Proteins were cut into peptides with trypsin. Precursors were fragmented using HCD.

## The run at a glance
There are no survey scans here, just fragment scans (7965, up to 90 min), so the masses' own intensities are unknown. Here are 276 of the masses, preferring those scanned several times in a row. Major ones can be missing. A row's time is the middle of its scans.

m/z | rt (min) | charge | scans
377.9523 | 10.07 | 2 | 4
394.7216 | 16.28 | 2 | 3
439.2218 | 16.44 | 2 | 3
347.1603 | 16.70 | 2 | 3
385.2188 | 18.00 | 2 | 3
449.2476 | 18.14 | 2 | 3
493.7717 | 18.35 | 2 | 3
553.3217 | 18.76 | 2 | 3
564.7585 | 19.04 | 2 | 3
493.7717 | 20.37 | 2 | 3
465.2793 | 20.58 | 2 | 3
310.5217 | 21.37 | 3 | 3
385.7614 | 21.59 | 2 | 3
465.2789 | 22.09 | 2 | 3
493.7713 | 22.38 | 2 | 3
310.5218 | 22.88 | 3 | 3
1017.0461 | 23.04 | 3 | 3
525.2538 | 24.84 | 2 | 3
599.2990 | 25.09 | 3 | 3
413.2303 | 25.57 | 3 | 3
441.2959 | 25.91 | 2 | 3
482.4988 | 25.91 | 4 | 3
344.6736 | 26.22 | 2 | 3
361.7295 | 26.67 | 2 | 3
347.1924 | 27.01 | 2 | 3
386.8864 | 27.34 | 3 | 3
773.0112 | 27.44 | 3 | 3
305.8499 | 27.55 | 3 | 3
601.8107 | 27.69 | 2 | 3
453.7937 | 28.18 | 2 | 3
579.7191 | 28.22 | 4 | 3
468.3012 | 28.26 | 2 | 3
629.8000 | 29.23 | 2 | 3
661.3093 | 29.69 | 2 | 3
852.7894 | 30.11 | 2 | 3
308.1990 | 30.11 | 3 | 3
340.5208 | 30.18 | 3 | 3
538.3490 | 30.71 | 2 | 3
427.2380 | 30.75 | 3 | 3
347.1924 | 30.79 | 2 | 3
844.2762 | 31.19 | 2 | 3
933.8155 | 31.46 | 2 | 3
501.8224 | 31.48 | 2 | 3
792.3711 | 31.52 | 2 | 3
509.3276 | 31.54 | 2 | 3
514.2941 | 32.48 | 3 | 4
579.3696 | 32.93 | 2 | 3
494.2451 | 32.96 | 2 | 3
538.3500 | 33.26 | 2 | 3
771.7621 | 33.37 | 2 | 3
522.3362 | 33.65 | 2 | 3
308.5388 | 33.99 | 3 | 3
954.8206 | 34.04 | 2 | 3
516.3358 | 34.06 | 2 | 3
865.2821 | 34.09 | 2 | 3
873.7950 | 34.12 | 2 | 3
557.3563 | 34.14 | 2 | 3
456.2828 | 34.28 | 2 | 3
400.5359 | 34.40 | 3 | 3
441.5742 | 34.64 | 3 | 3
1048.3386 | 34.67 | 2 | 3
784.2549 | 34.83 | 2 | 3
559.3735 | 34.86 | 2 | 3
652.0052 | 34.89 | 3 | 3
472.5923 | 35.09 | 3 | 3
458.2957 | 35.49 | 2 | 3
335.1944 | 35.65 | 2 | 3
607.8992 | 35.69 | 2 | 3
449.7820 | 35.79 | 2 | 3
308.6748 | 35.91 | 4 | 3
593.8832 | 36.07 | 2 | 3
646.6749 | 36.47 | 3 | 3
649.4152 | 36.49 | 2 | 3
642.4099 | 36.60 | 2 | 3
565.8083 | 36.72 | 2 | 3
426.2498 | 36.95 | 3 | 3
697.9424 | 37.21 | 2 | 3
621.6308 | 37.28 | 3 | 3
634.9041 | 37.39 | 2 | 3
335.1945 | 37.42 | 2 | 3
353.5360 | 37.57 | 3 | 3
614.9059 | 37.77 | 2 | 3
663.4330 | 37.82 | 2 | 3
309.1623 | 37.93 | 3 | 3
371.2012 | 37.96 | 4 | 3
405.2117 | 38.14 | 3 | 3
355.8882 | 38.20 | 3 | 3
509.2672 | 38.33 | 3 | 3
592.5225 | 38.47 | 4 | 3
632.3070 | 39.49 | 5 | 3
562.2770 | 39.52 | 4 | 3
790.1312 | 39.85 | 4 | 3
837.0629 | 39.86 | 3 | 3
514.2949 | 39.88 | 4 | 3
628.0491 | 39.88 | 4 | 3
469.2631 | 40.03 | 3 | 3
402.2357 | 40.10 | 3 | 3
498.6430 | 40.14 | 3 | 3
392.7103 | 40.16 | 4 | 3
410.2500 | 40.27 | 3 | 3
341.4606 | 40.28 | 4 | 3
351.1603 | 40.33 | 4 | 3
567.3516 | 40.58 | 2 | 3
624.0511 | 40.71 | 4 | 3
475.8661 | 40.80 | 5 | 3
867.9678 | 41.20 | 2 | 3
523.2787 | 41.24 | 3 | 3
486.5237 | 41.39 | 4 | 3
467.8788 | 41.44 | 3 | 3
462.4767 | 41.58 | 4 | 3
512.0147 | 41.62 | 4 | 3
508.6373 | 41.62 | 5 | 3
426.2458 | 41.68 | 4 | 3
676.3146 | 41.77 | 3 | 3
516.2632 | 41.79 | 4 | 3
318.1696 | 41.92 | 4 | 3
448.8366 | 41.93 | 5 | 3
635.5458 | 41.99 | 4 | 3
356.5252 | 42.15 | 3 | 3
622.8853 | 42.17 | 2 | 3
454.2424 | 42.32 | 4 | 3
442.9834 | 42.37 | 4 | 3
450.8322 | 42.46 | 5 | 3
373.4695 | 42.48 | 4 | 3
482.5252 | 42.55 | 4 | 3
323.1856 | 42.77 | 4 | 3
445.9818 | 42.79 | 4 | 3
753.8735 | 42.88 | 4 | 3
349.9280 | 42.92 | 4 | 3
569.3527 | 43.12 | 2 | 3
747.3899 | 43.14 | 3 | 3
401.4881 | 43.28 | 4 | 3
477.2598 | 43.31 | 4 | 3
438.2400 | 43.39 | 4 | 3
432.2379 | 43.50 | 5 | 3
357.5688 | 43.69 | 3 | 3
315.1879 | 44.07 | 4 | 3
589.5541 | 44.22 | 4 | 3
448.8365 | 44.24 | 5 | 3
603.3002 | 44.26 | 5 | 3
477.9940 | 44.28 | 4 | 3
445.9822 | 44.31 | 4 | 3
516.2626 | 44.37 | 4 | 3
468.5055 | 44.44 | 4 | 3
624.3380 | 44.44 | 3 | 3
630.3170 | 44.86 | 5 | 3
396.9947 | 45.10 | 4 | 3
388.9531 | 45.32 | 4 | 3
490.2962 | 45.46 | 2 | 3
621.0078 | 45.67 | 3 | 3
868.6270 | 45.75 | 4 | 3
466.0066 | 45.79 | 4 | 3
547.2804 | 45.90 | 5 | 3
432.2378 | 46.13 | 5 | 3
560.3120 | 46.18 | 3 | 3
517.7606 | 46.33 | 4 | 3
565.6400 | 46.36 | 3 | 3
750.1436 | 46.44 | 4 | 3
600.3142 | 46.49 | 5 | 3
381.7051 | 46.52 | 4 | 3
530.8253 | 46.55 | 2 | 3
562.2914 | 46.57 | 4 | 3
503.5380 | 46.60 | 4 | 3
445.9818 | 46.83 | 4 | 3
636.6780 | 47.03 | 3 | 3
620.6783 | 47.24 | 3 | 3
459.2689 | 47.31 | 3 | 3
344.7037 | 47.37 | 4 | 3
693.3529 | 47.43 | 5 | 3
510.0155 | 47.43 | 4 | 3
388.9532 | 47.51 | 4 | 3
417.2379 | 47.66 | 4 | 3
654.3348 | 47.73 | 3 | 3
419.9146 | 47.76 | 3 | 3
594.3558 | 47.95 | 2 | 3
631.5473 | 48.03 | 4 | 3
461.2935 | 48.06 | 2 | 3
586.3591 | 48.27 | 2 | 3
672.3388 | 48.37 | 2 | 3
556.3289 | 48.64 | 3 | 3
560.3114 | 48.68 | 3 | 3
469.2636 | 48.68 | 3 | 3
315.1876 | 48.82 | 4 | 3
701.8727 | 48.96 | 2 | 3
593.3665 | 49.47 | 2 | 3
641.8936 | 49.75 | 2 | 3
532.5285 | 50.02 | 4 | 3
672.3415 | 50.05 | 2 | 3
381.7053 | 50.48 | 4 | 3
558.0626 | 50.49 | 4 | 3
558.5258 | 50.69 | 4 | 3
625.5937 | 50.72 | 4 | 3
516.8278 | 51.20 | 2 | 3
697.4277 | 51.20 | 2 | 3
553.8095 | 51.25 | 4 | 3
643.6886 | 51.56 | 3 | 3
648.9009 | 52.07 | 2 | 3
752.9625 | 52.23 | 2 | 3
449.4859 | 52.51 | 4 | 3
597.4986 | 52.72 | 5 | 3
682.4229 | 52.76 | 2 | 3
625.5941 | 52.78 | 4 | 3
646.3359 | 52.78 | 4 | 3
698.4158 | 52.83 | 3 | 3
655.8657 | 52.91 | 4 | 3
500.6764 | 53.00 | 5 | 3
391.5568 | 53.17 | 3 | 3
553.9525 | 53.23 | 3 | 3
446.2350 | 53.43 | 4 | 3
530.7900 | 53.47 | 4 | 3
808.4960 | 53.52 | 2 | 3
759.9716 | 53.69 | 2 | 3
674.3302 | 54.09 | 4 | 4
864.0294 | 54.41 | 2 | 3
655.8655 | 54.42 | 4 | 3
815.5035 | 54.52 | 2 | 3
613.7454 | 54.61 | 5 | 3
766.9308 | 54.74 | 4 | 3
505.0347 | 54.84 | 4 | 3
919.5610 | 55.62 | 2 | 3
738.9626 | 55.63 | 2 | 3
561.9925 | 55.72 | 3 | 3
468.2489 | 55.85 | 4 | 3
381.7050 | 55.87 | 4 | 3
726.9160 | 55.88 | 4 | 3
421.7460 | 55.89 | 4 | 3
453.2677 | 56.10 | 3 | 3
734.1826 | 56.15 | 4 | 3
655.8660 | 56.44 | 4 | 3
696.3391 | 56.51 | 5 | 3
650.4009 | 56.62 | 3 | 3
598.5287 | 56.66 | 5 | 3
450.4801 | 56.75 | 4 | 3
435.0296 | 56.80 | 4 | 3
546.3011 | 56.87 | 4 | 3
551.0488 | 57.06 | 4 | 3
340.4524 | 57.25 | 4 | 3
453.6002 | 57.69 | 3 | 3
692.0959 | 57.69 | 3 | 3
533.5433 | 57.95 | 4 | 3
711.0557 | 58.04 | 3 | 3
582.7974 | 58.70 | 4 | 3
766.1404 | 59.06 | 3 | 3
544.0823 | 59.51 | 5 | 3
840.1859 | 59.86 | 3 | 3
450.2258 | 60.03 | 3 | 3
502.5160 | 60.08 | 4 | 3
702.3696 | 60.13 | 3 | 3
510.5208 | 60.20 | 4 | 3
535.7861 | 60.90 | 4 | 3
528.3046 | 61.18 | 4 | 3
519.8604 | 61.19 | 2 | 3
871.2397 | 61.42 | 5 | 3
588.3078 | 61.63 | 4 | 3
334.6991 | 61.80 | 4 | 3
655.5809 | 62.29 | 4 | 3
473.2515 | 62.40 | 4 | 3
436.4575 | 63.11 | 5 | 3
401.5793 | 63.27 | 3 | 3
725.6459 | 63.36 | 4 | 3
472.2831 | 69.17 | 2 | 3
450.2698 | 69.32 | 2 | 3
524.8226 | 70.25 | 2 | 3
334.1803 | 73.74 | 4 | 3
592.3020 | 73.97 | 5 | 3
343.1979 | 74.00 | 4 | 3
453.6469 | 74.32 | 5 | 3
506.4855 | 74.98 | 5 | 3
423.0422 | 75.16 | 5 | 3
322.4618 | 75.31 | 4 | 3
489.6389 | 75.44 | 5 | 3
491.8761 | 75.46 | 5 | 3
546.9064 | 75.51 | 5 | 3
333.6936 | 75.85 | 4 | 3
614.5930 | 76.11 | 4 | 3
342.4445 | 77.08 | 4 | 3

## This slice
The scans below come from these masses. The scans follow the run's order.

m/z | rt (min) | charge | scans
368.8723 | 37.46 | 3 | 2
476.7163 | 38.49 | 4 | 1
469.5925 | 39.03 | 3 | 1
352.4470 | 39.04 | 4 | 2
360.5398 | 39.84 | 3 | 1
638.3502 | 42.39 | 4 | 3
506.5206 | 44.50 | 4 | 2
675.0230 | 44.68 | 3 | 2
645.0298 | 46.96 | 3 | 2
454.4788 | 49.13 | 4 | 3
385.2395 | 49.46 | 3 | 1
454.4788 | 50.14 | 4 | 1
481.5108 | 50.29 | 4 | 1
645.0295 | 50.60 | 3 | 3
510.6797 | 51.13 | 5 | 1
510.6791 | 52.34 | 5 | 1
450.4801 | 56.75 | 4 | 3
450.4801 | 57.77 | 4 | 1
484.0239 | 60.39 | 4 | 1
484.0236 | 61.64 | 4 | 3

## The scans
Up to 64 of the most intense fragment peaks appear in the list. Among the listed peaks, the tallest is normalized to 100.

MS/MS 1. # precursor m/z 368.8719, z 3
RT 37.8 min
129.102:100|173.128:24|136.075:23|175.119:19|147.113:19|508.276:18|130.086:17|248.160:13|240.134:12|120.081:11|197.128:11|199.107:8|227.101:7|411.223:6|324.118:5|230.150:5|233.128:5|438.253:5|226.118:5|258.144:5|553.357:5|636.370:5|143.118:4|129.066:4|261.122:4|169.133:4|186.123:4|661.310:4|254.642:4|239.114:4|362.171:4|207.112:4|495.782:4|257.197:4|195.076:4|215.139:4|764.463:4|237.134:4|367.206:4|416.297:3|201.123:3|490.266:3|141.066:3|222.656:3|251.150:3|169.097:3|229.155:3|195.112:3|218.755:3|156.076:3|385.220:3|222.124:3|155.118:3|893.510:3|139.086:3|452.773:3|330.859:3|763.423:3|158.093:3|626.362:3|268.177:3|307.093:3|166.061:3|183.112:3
Interpretation: NPEKKPYTK, confident, 99%
Identified fragments: {"129.102": "y1-H2O", "130.086": "y1-NH3", "136.075": "immonium Y", "147.113": "y1", "195.076": "b2-NH3", "226.118": "b4-H2O²⁺", "230.150": "y2-H2O", "248.160": "y2", "254.642": "y4²⁺", "324.118": "b3-NH3", "330.859": "y8³⁺", "362.171": "int(PYT)", "411.223": "y3", "438.253": "y7-H2O²⁺", "490.266": "y4-H2O", "495.782": "y8²⁺", "508.276": "y4", "636.370": "y5", "764.463": "y6", "893.510": "y7"}

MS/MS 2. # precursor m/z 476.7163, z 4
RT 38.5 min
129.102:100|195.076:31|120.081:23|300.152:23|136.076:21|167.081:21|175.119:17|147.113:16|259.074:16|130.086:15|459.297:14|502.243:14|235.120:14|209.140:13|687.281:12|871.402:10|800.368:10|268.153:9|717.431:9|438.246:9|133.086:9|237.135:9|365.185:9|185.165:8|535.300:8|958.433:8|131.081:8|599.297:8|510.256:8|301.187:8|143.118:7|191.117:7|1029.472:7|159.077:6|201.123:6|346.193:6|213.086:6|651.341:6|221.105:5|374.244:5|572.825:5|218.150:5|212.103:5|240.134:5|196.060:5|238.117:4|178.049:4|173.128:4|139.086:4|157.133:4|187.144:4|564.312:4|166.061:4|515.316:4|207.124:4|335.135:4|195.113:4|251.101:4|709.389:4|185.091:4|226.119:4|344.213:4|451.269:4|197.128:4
Interpretation: EM[Oxidation]ASAIYRHDDPHM[Oxidation]AK, fairly confident, 90%
Identified fragments: {"129.102": "y1-H2O", "130.086": "y1-NH3", "136.076": "immonium Y", "147.113": "y1", "201.123": "y2-NH3", "213.086": "b2-CH4SO", "218.150": "y2", "259.074": "b2-H2O", "268.153": "y5-CH4SO²⁺", "300.152": "y5²⁺", "301.187": "y3-CH4SO", "365.185": "y3", "438.246": "y4-CH4SO", "502.243": "y4", "535.300": "y5-CH4SO", "599.297": "y5"}

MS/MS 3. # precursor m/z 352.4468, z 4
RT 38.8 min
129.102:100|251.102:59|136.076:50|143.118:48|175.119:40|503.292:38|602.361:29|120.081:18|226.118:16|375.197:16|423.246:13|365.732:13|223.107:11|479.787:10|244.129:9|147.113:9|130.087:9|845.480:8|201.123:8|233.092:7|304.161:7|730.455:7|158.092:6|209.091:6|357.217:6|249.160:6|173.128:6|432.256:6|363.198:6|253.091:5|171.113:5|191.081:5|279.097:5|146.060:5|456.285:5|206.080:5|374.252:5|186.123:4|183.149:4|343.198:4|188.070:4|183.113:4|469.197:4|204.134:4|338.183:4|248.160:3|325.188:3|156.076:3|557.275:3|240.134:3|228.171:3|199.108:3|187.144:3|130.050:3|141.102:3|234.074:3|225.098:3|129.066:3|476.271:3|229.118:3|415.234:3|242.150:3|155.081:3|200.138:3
Interpretation: GLDYIDKVKAER, confident, 99%
Identified fragments: {"136.076": "immonium Y", "143.118": "a2", "158.092": "y1-NH3", "171.113": "b2", "175.119": "y1", "200.138": "int(KA)", "201.123": "int(LD-CO)", "228.171": "int(KV)", "229.118": "int(LD)", "244.129": "int(DK)", "251.102": "int(DY-CO)", "279.097": "int(DY)", "304.161": "y2", "343.198": "int(DKV)", "357.217": "y6-NH3²⁺", "365.732": "y6²⁺", "375.197": "y3", "423.246": "y7²⁺", "479.787": "y8²⁺", "503.292": "y4", "602.361": "y5", "730.455": "y6", "845.480": "y7"}

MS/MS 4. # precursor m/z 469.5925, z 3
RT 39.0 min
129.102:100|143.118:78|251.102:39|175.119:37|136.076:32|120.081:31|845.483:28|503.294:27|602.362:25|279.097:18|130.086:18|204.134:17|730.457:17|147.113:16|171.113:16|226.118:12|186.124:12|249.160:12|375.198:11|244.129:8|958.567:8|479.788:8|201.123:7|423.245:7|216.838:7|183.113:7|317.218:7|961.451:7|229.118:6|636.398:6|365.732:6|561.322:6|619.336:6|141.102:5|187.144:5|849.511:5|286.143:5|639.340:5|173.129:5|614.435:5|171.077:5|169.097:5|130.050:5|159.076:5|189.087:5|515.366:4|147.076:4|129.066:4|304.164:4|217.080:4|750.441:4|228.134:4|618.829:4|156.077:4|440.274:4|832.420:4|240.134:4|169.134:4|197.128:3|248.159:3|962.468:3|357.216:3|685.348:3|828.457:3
The same neutral mass as scan 3, at another charge and at about the same time. The peaks in common include scan 3's y3, y4, y5, y6, y6²⁺, y7, y7²⁺ and y8²⁺.
Interpretation: GLDYIDKVKAER, confident, 99%
Identified fragments: {"136.076": "immonium Y", "143.118": "a2", "171.113": "b2", "175.119": "y1", "201.123": "int(LD-CO)", "229.118": "int(LD)", "244.129": "int(DK)", "251.102": "int(DY-CO)", "279.097": "int(DY)", "286.143": "b3", "304.164": "y2", "357.216": "y6-NH3²⁺", "365.732": "y6²⁺", "375.198": "y3", "423.245": "y7²⁺", "479.788": "y8²⁺", "503.294": "y4", "561.322": "y9²⁺", "602.362": "y5", "618.829": "y10²⁺", "619.336": "y10²⁺+i", "730.457": "y6", "828.457": "y7-NH3", "845.483": "y7", "958.567": "y8"}

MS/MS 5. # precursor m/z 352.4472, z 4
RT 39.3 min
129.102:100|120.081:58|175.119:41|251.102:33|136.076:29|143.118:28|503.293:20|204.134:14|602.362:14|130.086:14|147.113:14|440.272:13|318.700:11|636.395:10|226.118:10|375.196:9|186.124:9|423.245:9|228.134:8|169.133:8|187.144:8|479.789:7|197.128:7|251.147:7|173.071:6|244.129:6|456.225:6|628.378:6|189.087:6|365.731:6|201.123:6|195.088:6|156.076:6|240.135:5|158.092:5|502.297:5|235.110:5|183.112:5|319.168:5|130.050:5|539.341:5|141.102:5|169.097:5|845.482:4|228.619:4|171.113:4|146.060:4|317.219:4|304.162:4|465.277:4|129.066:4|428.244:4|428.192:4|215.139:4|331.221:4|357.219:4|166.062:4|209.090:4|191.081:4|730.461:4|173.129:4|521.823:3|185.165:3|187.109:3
Same precursor as scan 3. Recurring here: scan 3's y3, y4, y5, y6, y6²⁺, y7, y7²⁺ and y8²⁺.
Interpretation: GLDYIDKVKAER, confident, 99%
Identified fragments: {"136.076": "immonium Y", "143.118": "a2", "158.092": "y1-NH3", "171.113": "b2", "175.119": "y1", "304.162": "y2", "357.219": "y6-NH3²⁺", "365.731": "y6²⁺", "375.196": "y3", "423.245": "y7²⁺", "479.789": "y8²⁺", "503.293": "y4", "602.362": "y5", "730.461": "y6", "845.482": "y7"}

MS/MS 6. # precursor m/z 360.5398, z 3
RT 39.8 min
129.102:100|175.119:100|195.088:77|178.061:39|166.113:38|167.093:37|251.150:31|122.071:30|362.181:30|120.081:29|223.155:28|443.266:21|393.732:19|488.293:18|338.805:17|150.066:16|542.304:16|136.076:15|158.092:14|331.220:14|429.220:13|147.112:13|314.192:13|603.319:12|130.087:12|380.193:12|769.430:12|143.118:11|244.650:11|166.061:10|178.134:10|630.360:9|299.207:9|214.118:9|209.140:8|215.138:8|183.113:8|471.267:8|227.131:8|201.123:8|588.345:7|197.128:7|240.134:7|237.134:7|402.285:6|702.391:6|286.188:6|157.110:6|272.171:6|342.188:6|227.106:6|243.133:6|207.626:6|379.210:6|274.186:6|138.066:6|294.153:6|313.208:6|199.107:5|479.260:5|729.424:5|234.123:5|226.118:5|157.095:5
Interpretation: GHVGGIIDRR, confident, 99%
Identified fragments: {"157.110": "y1-H2O", "158.092": "y1-NH3", "166.113": "y2²⁺", "167.093": "a2", "175.119": "y1", "195.088": "b2", "214.118": "int(VGG)", "294.153": "b3", "313.208": "y2-H2O", "314.192": "y2-NH3", "331.220": "y2", "393.732": "y7²⁺", "429.220": "y3-NH3", "443.266": "y8²⁺", "542.304": "y4-NH3", "769.430": "y7-NH3"}
Likely co-fragmented peptide: HIEVDGQKR/3 at m/z 361.20, with b2 251.150, b3 380.193, b4 479.260, y4 488.293, y5 603.319, y6 702.391

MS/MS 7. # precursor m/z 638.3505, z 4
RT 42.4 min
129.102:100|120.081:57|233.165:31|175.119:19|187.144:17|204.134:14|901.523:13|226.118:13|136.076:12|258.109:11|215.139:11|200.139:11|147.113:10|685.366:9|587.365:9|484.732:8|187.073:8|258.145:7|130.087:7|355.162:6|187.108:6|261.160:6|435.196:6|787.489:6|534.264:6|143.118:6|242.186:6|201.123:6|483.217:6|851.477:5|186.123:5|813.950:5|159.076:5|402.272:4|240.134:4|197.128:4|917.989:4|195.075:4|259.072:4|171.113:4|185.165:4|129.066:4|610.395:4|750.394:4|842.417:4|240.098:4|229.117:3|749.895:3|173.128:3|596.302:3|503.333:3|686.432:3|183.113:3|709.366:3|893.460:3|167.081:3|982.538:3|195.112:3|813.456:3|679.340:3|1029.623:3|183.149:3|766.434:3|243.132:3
Interpretation: IKPQEQLTLEPYERDHAVVVGK picked at isotope +1, fairly confident, 90%
Identified fragments: {"129.102": "y1-H2O", "130.087": "y1-NH3", "136.076": "immonium Y", "147.113": "y1", "186.123": "y2-H2O", "187.108": "y2-NH3", "204.134": "y2", "242.186": "b2", "402.272": "y4", "685.366": "y12²⁺"}

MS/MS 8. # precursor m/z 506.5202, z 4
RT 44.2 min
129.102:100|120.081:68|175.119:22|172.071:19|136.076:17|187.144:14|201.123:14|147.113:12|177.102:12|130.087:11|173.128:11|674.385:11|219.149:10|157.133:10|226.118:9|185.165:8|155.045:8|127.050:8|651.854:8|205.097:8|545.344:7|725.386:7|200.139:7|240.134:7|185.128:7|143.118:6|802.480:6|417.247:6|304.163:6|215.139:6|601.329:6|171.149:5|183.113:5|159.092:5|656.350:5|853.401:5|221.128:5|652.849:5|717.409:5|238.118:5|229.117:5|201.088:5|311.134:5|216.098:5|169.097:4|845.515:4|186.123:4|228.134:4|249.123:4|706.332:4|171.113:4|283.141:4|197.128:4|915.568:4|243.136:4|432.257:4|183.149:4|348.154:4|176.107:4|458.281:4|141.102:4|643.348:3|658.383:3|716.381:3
Interpretation: GNVGFVFTNGDLKEIREK, confident, 99%
Identified fragments: {"120.081": "immonium F", "129.102": "y1-H2O", "130.087": "y1-NH3", "147.113": "y1", "155.045": "b2-NH3", "172.071": "b2", "304.163": "int(VGF)", "311.134": "b4-NH3", "432.257": "y3", "458.281": "y7²⁺", "545.344": "y4", "601.329": "y10²⁺", "643.348": "y11-NH3²⁺", "651.854": "y11²⁺", "674.385": "y5", "716.381": "y12-H2O²⁺", "725.386": "y12²⁺", "802.480": "y6", "915.568": "y7"}

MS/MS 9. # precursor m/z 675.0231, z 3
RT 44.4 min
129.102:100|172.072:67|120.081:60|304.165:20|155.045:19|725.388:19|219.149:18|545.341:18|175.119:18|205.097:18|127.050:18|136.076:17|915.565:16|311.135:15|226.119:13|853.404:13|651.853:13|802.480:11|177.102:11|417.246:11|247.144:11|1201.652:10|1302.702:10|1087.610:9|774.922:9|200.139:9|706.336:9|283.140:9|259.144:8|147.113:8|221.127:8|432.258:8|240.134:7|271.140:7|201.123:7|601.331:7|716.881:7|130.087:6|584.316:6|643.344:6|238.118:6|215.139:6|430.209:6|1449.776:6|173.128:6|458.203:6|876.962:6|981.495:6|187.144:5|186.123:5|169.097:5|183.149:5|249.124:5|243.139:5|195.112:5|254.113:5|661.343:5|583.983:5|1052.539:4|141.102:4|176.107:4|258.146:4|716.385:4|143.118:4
The same neutral mass as scan 8, at another charge and at about the same time. Recurring here: that scan's y1, y3, y4, y6, y7, y10²⁺, y11²⁺ and y12²⁺.
Interpretation: GNVGFVFTNGDLKEIREK, confident, 99%
Identified fragments: {"120.081": "immonium F", "129.102": "y1-H2O", "130.087": "y1-NH3", "147.113": "y1", "155.045": "b2-NH3", "172.072": "b2", "177.102": "int(GF-CO)", "205.097": "int(GF)", "219.149": "int(FV-CO)", "221.127": "int(FT-CO)", "247.144": "int(FV)", "249.124": "int(FT)", "254.113": "b3-NH3", "258.146": "y2-H2O", "271.140": "b3", "304.165": "int(VGF)", "311.135": "b4-NH3", "432.258": "y3", "458.203": "b5-NH3", "545.341": "y4", "601.331": "y10²⁺", "643.344": "y11-NH3²⁺", "651.853": "y11²⁺", "716.385": "y12-H2O²⁺", "716.881": "y12-NH3²⁺", "725.388": "y12²⁺", "774.922": "y13²⁺", "802.480": "y6", "876.962": "y15²⁺", "915.565": "y7", "1087.610": "y9", "1201.652": "y10", "1302.702": "y11", "1449.776": "y12"}

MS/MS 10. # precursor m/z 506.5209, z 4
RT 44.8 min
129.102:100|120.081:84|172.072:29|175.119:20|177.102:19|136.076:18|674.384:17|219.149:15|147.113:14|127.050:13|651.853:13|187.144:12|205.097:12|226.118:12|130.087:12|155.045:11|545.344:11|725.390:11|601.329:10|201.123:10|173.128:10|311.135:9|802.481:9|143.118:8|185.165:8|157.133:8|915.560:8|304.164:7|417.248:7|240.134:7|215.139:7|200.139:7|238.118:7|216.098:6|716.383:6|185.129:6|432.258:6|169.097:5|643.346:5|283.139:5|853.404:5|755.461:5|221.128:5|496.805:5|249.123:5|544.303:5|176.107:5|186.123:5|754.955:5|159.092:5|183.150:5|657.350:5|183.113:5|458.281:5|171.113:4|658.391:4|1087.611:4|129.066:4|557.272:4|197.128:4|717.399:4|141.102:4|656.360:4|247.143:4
The same precursor as scan 8. Shared peaks include scan 8's y4, y5, y6, y7, y7²⁺, y10²⁺, y11²⁺ and y12²⁺.
Interpretation: GNVGFVFTNGDLKEIREK, confident, 99%
Identified fragments: {"120.081": "immonium F", "129.102": "y1-H2O", "130.087": "y1-NH3", "147.113": "y1", "155.045": "b2-NH3", "172.072": "b2", "177.102": "int(GF-CO)", "205.097": "int(GF)", "216.098": "int(TN)", "219.149": "int(FV-CO)", "221.128": "int(FT-CO)", "247.143": "int(FV)", "249.123": "int(FT)", "304.164": "int(VGF)", "311.135": "b4-NH3", "432.258": "y3", "458.281": "y7²⁺", "544.303": "y9²⁺", "545.344": "y4", "557.272": "b6-NH3", "601.329": "y10²⁺", "643.346": "y11-NH3²⁺", "651.853": "y11²⁺", "657.350": "y5-NH3", "674.384": "y5", "716.383": "y12-H2O²⁺", "725.390": "y12²⁺", "802.481": "y6", "915.560": "y7", "1087.611": "y9"}

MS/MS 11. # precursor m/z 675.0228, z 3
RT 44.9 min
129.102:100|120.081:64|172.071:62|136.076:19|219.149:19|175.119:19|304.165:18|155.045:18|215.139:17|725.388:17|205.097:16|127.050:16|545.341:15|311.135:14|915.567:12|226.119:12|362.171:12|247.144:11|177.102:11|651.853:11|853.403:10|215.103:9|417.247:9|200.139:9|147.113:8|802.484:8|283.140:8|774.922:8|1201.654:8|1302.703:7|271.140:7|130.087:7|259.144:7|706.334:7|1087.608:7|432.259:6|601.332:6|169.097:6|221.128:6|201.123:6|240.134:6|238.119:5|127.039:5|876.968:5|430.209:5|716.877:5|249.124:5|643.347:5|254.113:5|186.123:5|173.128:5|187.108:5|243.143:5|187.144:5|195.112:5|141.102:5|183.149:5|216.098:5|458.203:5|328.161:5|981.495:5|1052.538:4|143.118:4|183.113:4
Same precursor as scan 9. Recurring here: that scan's y9, y10, y10²⁺, y11, y11²⁺, y12²⁺, y13²⁺ and y15²⁺.
Interpretation: GNVGFVFTNGDLKEIREK, confident, 99%
Identified fragments: {"120.081": "immonium F", "129.102": "y1-H2O", "130.087": "y1-NH3", "147.113": "y1", "155.045": "b2-NH3", "172.071": "b2", "177.102": "int(GF-CO)", "205.097": "int(GF)", "216.098": "int(TN)", "219.149": "int(FV-CO)", "221.128": "int(FT-CO)", "243.143": "a3", "247.144": "int(FV)", "249.124": "int(FT)", "254.113": "b3-NH3", "271.140": "b3", "304.165": "int(VGF)", "311.135": "b4-NH3", "328.161": "b4", "432.259": "y3", "458.203": "b5-NH3", "545.341": "y4", "601.332": "y10²⁺", "643.347": "y11-NH3²⁺", "651.853": "y11²⁺", "716.877": "y12-NH3²⁺", "725.388": "y12²⁺", "774.922": "y13²⁺", "802.484": "y6", "876.968": "y15²⁺", "915.567": "y7", "1087.608": "y9", "1201.654": "y10", "1302.703": "y11"}

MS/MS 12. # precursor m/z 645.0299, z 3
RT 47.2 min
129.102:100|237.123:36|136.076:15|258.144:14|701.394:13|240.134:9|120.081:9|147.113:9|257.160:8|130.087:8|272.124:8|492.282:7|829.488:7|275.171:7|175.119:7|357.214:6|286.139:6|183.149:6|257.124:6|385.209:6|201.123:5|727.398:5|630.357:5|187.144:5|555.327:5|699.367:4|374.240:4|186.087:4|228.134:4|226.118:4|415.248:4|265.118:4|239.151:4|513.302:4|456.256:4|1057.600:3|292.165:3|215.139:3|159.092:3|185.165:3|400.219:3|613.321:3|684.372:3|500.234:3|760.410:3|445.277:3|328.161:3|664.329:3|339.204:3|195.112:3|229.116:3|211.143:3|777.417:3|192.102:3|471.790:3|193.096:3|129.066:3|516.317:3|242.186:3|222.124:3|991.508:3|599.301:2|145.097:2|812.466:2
Interpretation: TYKVGDIVDIKANAAVQK, confident, 99%
Identified fragments: {"129.102": "y1-H2O", "130.087": "y1-NH3", "136.076": "immonium Y", "147.113": "y1", "237.123": "a2", "257.124": "int(ANA)", "257.160": "y2-H2O", "258.144": "y2-NH3", "265.118": "b2", "272.124": "int(VGD)", "275.171": "y2", "286.139": "int(GDI)", "328.161": "int(ANAA)", "357.214": "y3-NH3", "374.240": "y3", "385.209": "int(VGDI)", "400.219": "int(KVGD)", "415.248": "y8²⁺", "445.277": "y4", "471.790": "y9²⁺", "492.282": "b4", "516.317": "y5", "630.357": "y6", "664.329": "b6", "684.372": "y7-NH3", "701.394": "y7", "777.417": "b7", "812.466": "y8-NH3", "829.488": "y8", "991.508": "b9", "1057.600": "y10"}

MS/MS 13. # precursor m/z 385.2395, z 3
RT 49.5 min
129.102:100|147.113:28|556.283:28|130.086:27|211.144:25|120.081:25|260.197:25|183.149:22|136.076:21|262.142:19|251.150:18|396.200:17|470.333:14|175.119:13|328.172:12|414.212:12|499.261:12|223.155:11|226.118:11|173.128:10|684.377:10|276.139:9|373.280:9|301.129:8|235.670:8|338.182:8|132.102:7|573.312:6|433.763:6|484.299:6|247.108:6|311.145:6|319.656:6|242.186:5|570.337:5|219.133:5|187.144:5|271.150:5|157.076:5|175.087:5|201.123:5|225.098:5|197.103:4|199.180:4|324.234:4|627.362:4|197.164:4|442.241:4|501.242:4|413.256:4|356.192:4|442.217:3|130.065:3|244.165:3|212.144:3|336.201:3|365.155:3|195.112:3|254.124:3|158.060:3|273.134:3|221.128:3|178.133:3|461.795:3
Interpretation: GGGRIDKPLLK, confident, 99%
Identified fragments: {"129.102": "y1-H2O", "130.086": "y1-NH3", "147.113": "y1", "187.144": "y3²⁺", "235.670": "y4²⁺", "242.186": "y2-H2O", "260.197": "y2", "271.150": "int(GGR)", "311.145": "b4-NH3", "328.172": "b4", "373.280": "y3", "442.241": "int(GRID)", "470.333": "y4", "556.283": "b6", "684.377": "b7"}

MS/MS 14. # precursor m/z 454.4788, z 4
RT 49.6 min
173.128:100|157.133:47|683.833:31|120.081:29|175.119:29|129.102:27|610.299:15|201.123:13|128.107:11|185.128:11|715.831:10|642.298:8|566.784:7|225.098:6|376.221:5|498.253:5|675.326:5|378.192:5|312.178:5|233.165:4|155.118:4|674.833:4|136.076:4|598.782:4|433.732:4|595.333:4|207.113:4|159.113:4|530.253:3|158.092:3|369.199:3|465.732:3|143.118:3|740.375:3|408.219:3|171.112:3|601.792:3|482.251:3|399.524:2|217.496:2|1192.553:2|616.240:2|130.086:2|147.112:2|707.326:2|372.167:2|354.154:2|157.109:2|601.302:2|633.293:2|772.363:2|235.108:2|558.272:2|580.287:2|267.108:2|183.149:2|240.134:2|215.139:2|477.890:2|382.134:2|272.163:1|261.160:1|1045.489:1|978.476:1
Interpretation: TVAIFSHEDRLSM[Oxidation]HR, confident, 99%
Identified fragments: {"120.081": "immonium F", "143.118": "int(VA-CO)", "157.109": "y1-H2O", "157.133": "int(AI-CO)", "158.092": "y1-NH3", "171.112": "int(VA)", "173.128": "a2", "175.119": "y1", "185.128": "int(AI)", "201.123": "b2", "207.113": "int(FS-CO)", "225.098": "int(SH)", "233.165": "int(IF-CO)", "235.108": "int(FS)", "261.160": "int(IF)", "267.108": "int(HE)", "272.163": "b3", "312.178": "y2", "354.154": "int(FSH-H2O)", "372.167": "int(FSH)", "376.221": "y6-CH4SO²⁺", "382.134": "int(HED)", "399.524": "y9³⁺", "408.219": "y6²⁺", "433.732": "y7-CH4SO²⁺", "465.732": "y7²⁺", "498.253": "y8-CH4SO²⁺", "530.253": "y8²⁺", "566.784": "y9-CH4SO²⁺", "595.333": "y5-CH4SO", "598.782": "y9²⁺", "610.299": "y10-CH4SO²⁺", "633.293": "y10-H2O²⁺", "642.298": "y10²⁺", "683.833": "y11-CH4SO²⁺", "707.326": "y11-NH3²⁺", "715.831": "y11²⁺"}

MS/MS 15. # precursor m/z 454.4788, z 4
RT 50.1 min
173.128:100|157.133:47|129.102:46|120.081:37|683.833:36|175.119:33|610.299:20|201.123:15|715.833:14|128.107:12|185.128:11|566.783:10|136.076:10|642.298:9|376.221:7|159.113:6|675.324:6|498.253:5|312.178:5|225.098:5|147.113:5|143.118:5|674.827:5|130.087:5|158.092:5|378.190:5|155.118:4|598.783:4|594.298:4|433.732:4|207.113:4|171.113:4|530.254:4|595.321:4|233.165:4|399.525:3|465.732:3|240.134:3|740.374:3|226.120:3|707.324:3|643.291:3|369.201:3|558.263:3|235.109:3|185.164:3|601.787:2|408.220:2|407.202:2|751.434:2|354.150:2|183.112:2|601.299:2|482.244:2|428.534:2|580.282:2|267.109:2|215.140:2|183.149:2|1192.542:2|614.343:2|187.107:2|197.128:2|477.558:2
The same precursor as scan 14. The peaks in common include scan 14's y2, y6²⁺, y7²⁺, y8²⁺, y9²⁺, y9³⁺, y10²⁺ and y11²⁺.
Interpretation: TVAIFSHEDRLSM[Oxidation]HR, confident, 99%
Identified fragments: {"120.081": "immonium F", "143.118": "int(VA-CO)", "157.133": "int(AI-CO)", "158.092": "y1-NH3", "171.113": "int(VA)", "173.128": "a2", "175.119": "y1", "183.112": "b2-H2O", "185.128": "int(AI)", "201.123": "b2", "207.113": "int(FS-CO)", "225.098": "int(SH)", "235.109": "int(FS)", "267.109": "int(HE)", "312.178": "y2", "376.221": "y6-CH4SO²⁺", "399.525": "y9³⁺", "408.220": "y6²⁺", "428.534": "y10³⁺", "433.732": "y7-CH4SO²⁺", "465.732": "y7²⁺", "477.558": "y11³⁺", "482.244": "y4-CH4SO", "498.253": "y8-CH4SO²⁺", "530.254": "y8²⁺", "566.783": "y9-CH4SO²⁺", "598.783": "y9²⁺", "610.299": "y10-CH4SO²⁺", "642.298": "y10²⁺", "683.833": "y11-CH4SO²⁺", "707.324": "y11-NH3²⁺", "715.833": "y11²⁺", "751.434": "y6-CH4SO"}

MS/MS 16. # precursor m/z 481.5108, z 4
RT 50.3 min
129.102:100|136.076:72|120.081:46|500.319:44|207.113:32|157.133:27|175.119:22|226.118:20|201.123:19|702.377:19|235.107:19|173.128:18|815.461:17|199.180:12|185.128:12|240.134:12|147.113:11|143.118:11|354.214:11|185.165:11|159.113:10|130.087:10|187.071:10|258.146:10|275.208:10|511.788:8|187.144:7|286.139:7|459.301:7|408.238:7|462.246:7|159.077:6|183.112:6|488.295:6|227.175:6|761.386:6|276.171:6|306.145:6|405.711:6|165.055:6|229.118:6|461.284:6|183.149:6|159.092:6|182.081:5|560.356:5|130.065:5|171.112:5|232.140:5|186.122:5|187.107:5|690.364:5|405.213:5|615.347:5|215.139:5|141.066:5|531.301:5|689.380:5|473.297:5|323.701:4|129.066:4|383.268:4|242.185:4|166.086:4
Interpretation: FKEVGEAYAILSDPQKK, confident, 99%
Identified fragments: {"120.081": "immonium F", "129.102": "y1-H2O", "130.087": "y1-NH3", "136.076": "immonium Y", "147.113": "y1", "275.208": "y2", "276.171": "b2", "286.139": "int(EVG)", "306.145": "int(AYA)", "354.214": "int(PQK)", "405.213": "b3", "408.238": "y7²⁺", "500.319": "y4", "615.347": "y5", "702.377": "y6", "761.386": "b7", "815.461": "y7"}

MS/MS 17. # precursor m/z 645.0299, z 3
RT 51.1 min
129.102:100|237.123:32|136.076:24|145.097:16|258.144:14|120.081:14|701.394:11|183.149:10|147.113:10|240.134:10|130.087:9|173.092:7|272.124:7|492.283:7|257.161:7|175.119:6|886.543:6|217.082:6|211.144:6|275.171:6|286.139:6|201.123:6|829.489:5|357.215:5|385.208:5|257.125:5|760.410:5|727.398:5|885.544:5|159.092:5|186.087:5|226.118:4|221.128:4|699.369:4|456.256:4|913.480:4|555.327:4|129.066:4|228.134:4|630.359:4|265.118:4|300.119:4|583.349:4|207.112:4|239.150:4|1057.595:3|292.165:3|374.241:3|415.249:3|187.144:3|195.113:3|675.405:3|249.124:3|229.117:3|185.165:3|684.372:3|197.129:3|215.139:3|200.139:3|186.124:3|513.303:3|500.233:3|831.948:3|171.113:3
The same precursor as scan 12, but 4 min later. The peaks in common include that scan's y1, y2, y3, y6, y7, y8, y8²⁺ and y10.
Interpretation: TYKVGDIVDIKANAAVQK, confident, 99%
Identified fragments: {"129.102": "y1-H2O", "130.087": "y1-NH3", "136.076": "immonium Y", "147.113": "y1", "237.123": "a2", "257.125": "int(ANA)", "257.161": "y2-H2O", "258.144": "y2-NH3", "265.118": "b2", "272.124": "int(VGD)", "275.171": "y2", "286.139": "int(GDI)", "357.215": "y3-NH3", "374.241": "y3", "385.208": "int(VGDI)", "415.249": "y8²⁺", "492.283": "b4", "630.359": "y6", "684.372": "y7-NH3", "701.394": "y7", "829.489": "y8", "1057.595": "y10"}

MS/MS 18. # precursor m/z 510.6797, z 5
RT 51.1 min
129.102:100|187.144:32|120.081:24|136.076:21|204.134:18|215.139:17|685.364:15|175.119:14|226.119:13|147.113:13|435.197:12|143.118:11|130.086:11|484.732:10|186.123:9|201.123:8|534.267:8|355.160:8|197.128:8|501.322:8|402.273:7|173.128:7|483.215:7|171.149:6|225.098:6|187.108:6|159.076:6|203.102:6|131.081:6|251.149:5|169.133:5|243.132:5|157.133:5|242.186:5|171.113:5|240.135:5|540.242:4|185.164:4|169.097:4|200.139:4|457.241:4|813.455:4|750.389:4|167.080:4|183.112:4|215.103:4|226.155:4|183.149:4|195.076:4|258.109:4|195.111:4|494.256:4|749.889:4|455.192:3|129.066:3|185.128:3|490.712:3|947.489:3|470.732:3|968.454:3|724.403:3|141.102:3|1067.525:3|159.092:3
Interpretation: IKPQEQLTLEPYERDHAVVVGK, fairly confident, 90%
Identified fragments: {"129.102": "y1-H2O", "130.086": "y1-NH3", "136.076": "immonium Y", "147.113": "y1", "186.123": "y2-H2O", "187.108": "y2-NH3", "204.134": "y2", "242.186": "b2", "402.273": "y4", "457.241": "y12³⁺", "685.364": "y12²⁺", "724.403": "b6", "749.889": "y13²⁺", "750.389": "y13²⁺+i"}

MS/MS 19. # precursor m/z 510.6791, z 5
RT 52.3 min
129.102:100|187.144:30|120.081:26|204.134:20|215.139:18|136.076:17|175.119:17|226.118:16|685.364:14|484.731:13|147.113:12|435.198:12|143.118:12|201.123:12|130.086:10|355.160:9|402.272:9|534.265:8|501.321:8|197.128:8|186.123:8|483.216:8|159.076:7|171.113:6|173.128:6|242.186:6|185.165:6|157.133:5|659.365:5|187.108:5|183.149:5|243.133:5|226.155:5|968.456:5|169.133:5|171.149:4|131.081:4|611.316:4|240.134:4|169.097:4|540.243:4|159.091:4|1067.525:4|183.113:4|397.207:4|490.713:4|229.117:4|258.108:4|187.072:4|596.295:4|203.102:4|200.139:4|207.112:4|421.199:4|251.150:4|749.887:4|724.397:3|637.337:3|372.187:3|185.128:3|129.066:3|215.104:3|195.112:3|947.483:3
The same precursor as scan 18. Recurring here: scan 18's b2, b6, y1, y2, y4, y12²⁺ and y13²⁺.
Interpretation: IKPQEQLTLEPYERDHAVVVGK, fairly confident, 90%
Identified fragments: {"129.102": "y1-H2O", "130.086": "y1-NH3", "136.076": "immonium Y", "147.113": "y1", "186.123": "y2-H2O", "187.108": "y2-NH3", "204.134": "y2", "242.186": "b2", "402.272": "y4", "685.364": "y12²⁺", "724.397": "b6", "749.887": "y13²⁺"}

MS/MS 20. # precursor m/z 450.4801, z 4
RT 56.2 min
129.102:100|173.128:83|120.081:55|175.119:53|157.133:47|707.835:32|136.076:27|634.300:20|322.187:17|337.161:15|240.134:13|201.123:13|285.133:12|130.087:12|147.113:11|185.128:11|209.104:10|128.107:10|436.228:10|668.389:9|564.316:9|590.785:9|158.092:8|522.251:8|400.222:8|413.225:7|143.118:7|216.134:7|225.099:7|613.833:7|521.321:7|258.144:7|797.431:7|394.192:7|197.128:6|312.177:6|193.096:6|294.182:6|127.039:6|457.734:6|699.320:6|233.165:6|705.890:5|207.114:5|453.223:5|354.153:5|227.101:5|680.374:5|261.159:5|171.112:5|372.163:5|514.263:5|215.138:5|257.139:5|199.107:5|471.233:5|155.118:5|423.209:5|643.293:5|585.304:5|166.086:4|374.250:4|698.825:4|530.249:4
Compared with scan 14, the neutral mass is about 15.99 Da lighter. Recurring here: scan 14's b2, y1 and y2. Moved by the same mass, divided by the ion's charge: that scan's y6²⁺ to 400.222, y7²⁺ to 457.734, y8²⁺ to 522.251, y9²⁺ to 590.785, y9³⁺ to 394.192.
Interpretation: TVAIFSHEDRLSMHR, confident, 99%
Identified fragments: {"120.081": "immonium F", "158.092": "y1-NH3", "173.128": "a2", "175.119": "y1", "201.123": "b2", "312.177": "y2", "394.192": "y9³⁺", "400.222": "y6²⁺", "457.734": "y7²⁺", "514.263": "int(EDRL)", "522.251": "y8²⁺", "530.249": "y4", "590.785": "y9²⁺", "634.300": "y10²⁺", "698.825": "y11-H2O²⁺", "699.320": "y11-NH3²⁺", "707.835": "y11²⁺"}

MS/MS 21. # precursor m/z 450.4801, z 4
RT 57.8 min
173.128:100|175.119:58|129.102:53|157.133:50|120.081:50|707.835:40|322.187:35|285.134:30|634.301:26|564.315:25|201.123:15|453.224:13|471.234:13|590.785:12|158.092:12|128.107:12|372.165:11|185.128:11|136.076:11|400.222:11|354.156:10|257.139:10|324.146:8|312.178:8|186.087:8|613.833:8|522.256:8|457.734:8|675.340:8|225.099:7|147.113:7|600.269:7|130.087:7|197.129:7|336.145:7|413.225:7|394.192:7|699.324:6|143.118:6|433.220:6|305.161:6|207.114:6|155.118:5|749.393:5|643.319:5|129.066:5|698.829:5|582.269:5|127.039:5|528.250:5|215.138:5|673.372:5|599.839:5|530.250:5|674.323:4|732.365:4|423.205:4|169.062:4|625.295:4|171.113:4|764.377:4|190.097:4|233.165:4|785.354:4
Same precursor as scan 20, but 2 min later. Shared peaks include that scan's y4, y6²⁺, y7²⁺, y8²⁺, y9²⁺, y9³⁺, y10²⁺ and y11²⁺.
Interpretation: TVAIFSHEDRLSMHR, confident, 99%
Identified fragments: {"120.081": "immonium F", "143.118": "int(VA-CO)", "157.133": "int(AI-CO)", "158.092": "y1-NH3", "171.113": "int(VA)", "173.128": "a2", "175.119": "y1", "185.128": "int(AI)", "201.123": "b2", "225.099": "int(SH)", "312.178": "y2", "354.156": "int(FSH-H2O)", "372.165": "int(FSH)", "394.192": "y9³⁺", "400.222": "y6²⁺", "423.205": "y10³⁺", "457.734": "y7²⁺", "522.256": "y8²⁺", "530.250": "y4", "582.269": "y9-NH3²⁺", "590.785": "y9²⁺", "625.295": "y10-H2O²⁺", "634.301": "y10²⁺", "698.829": "y11-H2O²⁺", "699.324": "y11-NH3²⁺", "707.835": "y11²⁺", "764.377": "y12²⁺"}

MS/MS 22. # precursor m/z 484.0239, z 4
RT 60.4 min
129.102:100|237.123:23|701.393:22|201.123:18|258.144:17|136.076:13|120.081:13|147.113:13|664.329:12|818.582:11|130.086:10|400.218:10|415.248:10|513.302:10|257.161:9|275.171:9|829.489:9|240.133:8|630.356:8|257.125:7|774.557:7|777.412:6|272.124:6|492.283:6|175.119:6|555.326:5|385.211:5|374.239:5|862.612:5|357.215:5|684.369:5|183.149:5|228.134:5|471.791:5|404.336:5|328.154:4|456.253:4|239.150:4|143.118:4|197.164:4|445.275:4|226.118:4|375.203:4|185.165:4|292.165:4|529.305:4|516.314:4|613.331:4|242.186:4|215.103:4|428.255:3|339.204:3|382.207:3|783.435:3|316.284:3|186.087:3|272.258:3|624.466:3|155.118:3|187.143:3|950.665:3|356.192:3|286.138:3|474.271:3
Same neutral mass as scan 12, at another charge, but 13 min later. Recurring here: scan 12's y3, y4, y5, y6, y7, y8, y8²⁺ and y9²⁺.
Interpretation: TYKVGDIVDIKANAAVQK, confident, 99%
Identified fragments: {"129.102": "y1-H2O", "130.086": "y1-NH3", "136.076": "immonium Y", "147.113": "y1", "237.123": "a2", "257.125": "int(ANA)", "257.161": "y2-H2O", "258.144": "y2-NH3", "272.124": "int(VGD)", "275.171": "y2", "286.138": "int(GDI)", "356.192": "int(NAAV)", "357.215": "y3-NH3", "374.239": "y3", "375.203": "b3-H2O", "385.211": "int(VGDI)", "400.218": "int(KVGD)", "415.248": "y8²⁺", "445.275": "y4", "471.791": "y9²⁺", "474.271": "b4-H2O", "492.283": "b4", "516.314": "y5", "529.305": "y10²⁺", "613.331": "y6-NH3", "630.356": "y6", "664.329": "b6", "684.369": "y7-NH3", "701.393": "y7", "777.412": "b7", "829.489": "y8"}

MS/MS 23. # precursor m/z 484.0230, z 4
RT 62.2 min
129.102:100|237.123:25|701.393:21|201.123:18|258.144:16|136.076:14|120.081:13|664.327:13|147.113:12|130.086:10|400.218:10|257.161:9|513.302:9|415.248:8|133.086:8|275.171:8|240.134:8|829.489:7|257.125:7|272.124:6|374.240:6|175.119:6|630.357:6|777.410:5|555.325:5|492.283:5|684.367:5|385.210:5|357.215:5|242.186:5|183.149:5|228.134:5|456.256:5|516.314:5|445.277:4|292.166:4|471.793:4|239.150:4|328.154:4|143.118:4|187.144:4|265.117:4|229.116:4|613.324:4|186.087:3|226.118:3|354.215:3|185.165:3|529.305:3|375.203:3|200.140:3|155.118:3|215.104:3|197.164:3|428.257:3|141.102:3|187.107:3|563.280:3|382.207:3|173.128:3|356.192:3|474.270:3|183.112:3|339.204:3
Same precursor as scan 22, but 2 min later. The peaks in common include that scan's y4, y5, y6, y7, y8, y8²⁺, y9²⁺ and y10²⁺.
Interpretation: TYKVGDIVDIKANAAVQK, confident, 99%
Identified fragments: {"129.102": "y1-H2O", "130.086": "y1-NH3", "136.076": "immonium Y", "147.113": "y1", "186.087": "int(AN)", "187.107": "int(VD-CO)", "200.140": "int(KA)", "201.123": "int(DI-CO)", "215.104": "int(VD)", "228.134": "int(VQ)", "229.116": "int(DI)", "237.123": "a2", "242.186": "int(IK)", "257.125": "int(ANA)", "257.161": "y2-H2O", "258.144": "y2-NH3", "265.117": "b2", "272.124": "int(VGD)", "275.171": "y2", "292.166": "int(YK)", "356.192": "int(NAAV)", "357.215": "y3-NH3", "374.240": "y3", "375.203": "b3-H2O", "385.210": "int(VGDI)", "400.218": "int(KVGD)", "415.248": "y8²⁺", "445.277": "y4", "471.793": "y9²⁺", "474.270": "b4-H2O", "492.283": "b4", "516.314": "y5", "529.305": "y10²⁺", "613.324": "y6-NH3", "630.357": "y6", "664.327": "b6", "684.367": "y7-NH3", "701.393": "y7", "777.410": "b7", "829.489": "y8"}

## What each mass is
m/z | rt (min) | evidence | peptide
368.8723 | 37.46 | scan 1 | NPEKKPYTK
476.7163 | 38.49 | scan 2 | EM[Oxidation]ASAIYRHDDPHM[Oxidation]AK
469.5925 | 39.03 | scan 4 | GLDYIDKVKAER
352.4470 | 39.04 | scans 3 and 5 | GLDYIDKVKAER
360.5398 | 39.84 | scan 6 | GHVGGIIDRR
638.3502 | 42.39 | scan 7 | IKPQEQLTLEPYERDHAVVVGK picked at isotope +1
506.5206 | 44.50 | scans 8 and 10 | GNVGFVFTNGDLKEIREK
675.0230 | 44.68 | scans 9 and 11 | GNVGFVFTNGDLKEIREK
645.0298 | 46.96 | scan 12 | TYKVGDIVDIKANAAVQK
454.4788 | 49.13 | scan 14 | TVAIFSHEDRLSM[Oxidation]HR
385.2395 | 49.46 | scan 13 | GGGRIDKPLLK
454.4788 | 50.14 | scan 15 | TVAIFSHEDRLSM[Oxidation]HR
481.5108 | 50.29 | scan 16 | FKEVGEAYAILSDPQKK
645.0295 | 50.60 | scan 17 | TYKVGDIVDIKANAAVQK
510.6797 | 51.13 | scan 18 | IKPQEQLTLEPYERDHAVVVGK
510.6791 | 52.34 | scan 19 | IKPQEQLTLEPYERDHAVVVGK
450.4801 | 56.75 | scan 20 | TVAIFSHEDRLSMHR
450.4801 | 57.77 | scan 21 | TVAIFSHEDRLSMHR
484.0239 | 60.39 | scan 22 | TYKVGDIVDIKANAAVQK
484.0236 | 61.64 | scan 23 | TYKVGDIVDIKANAAVQK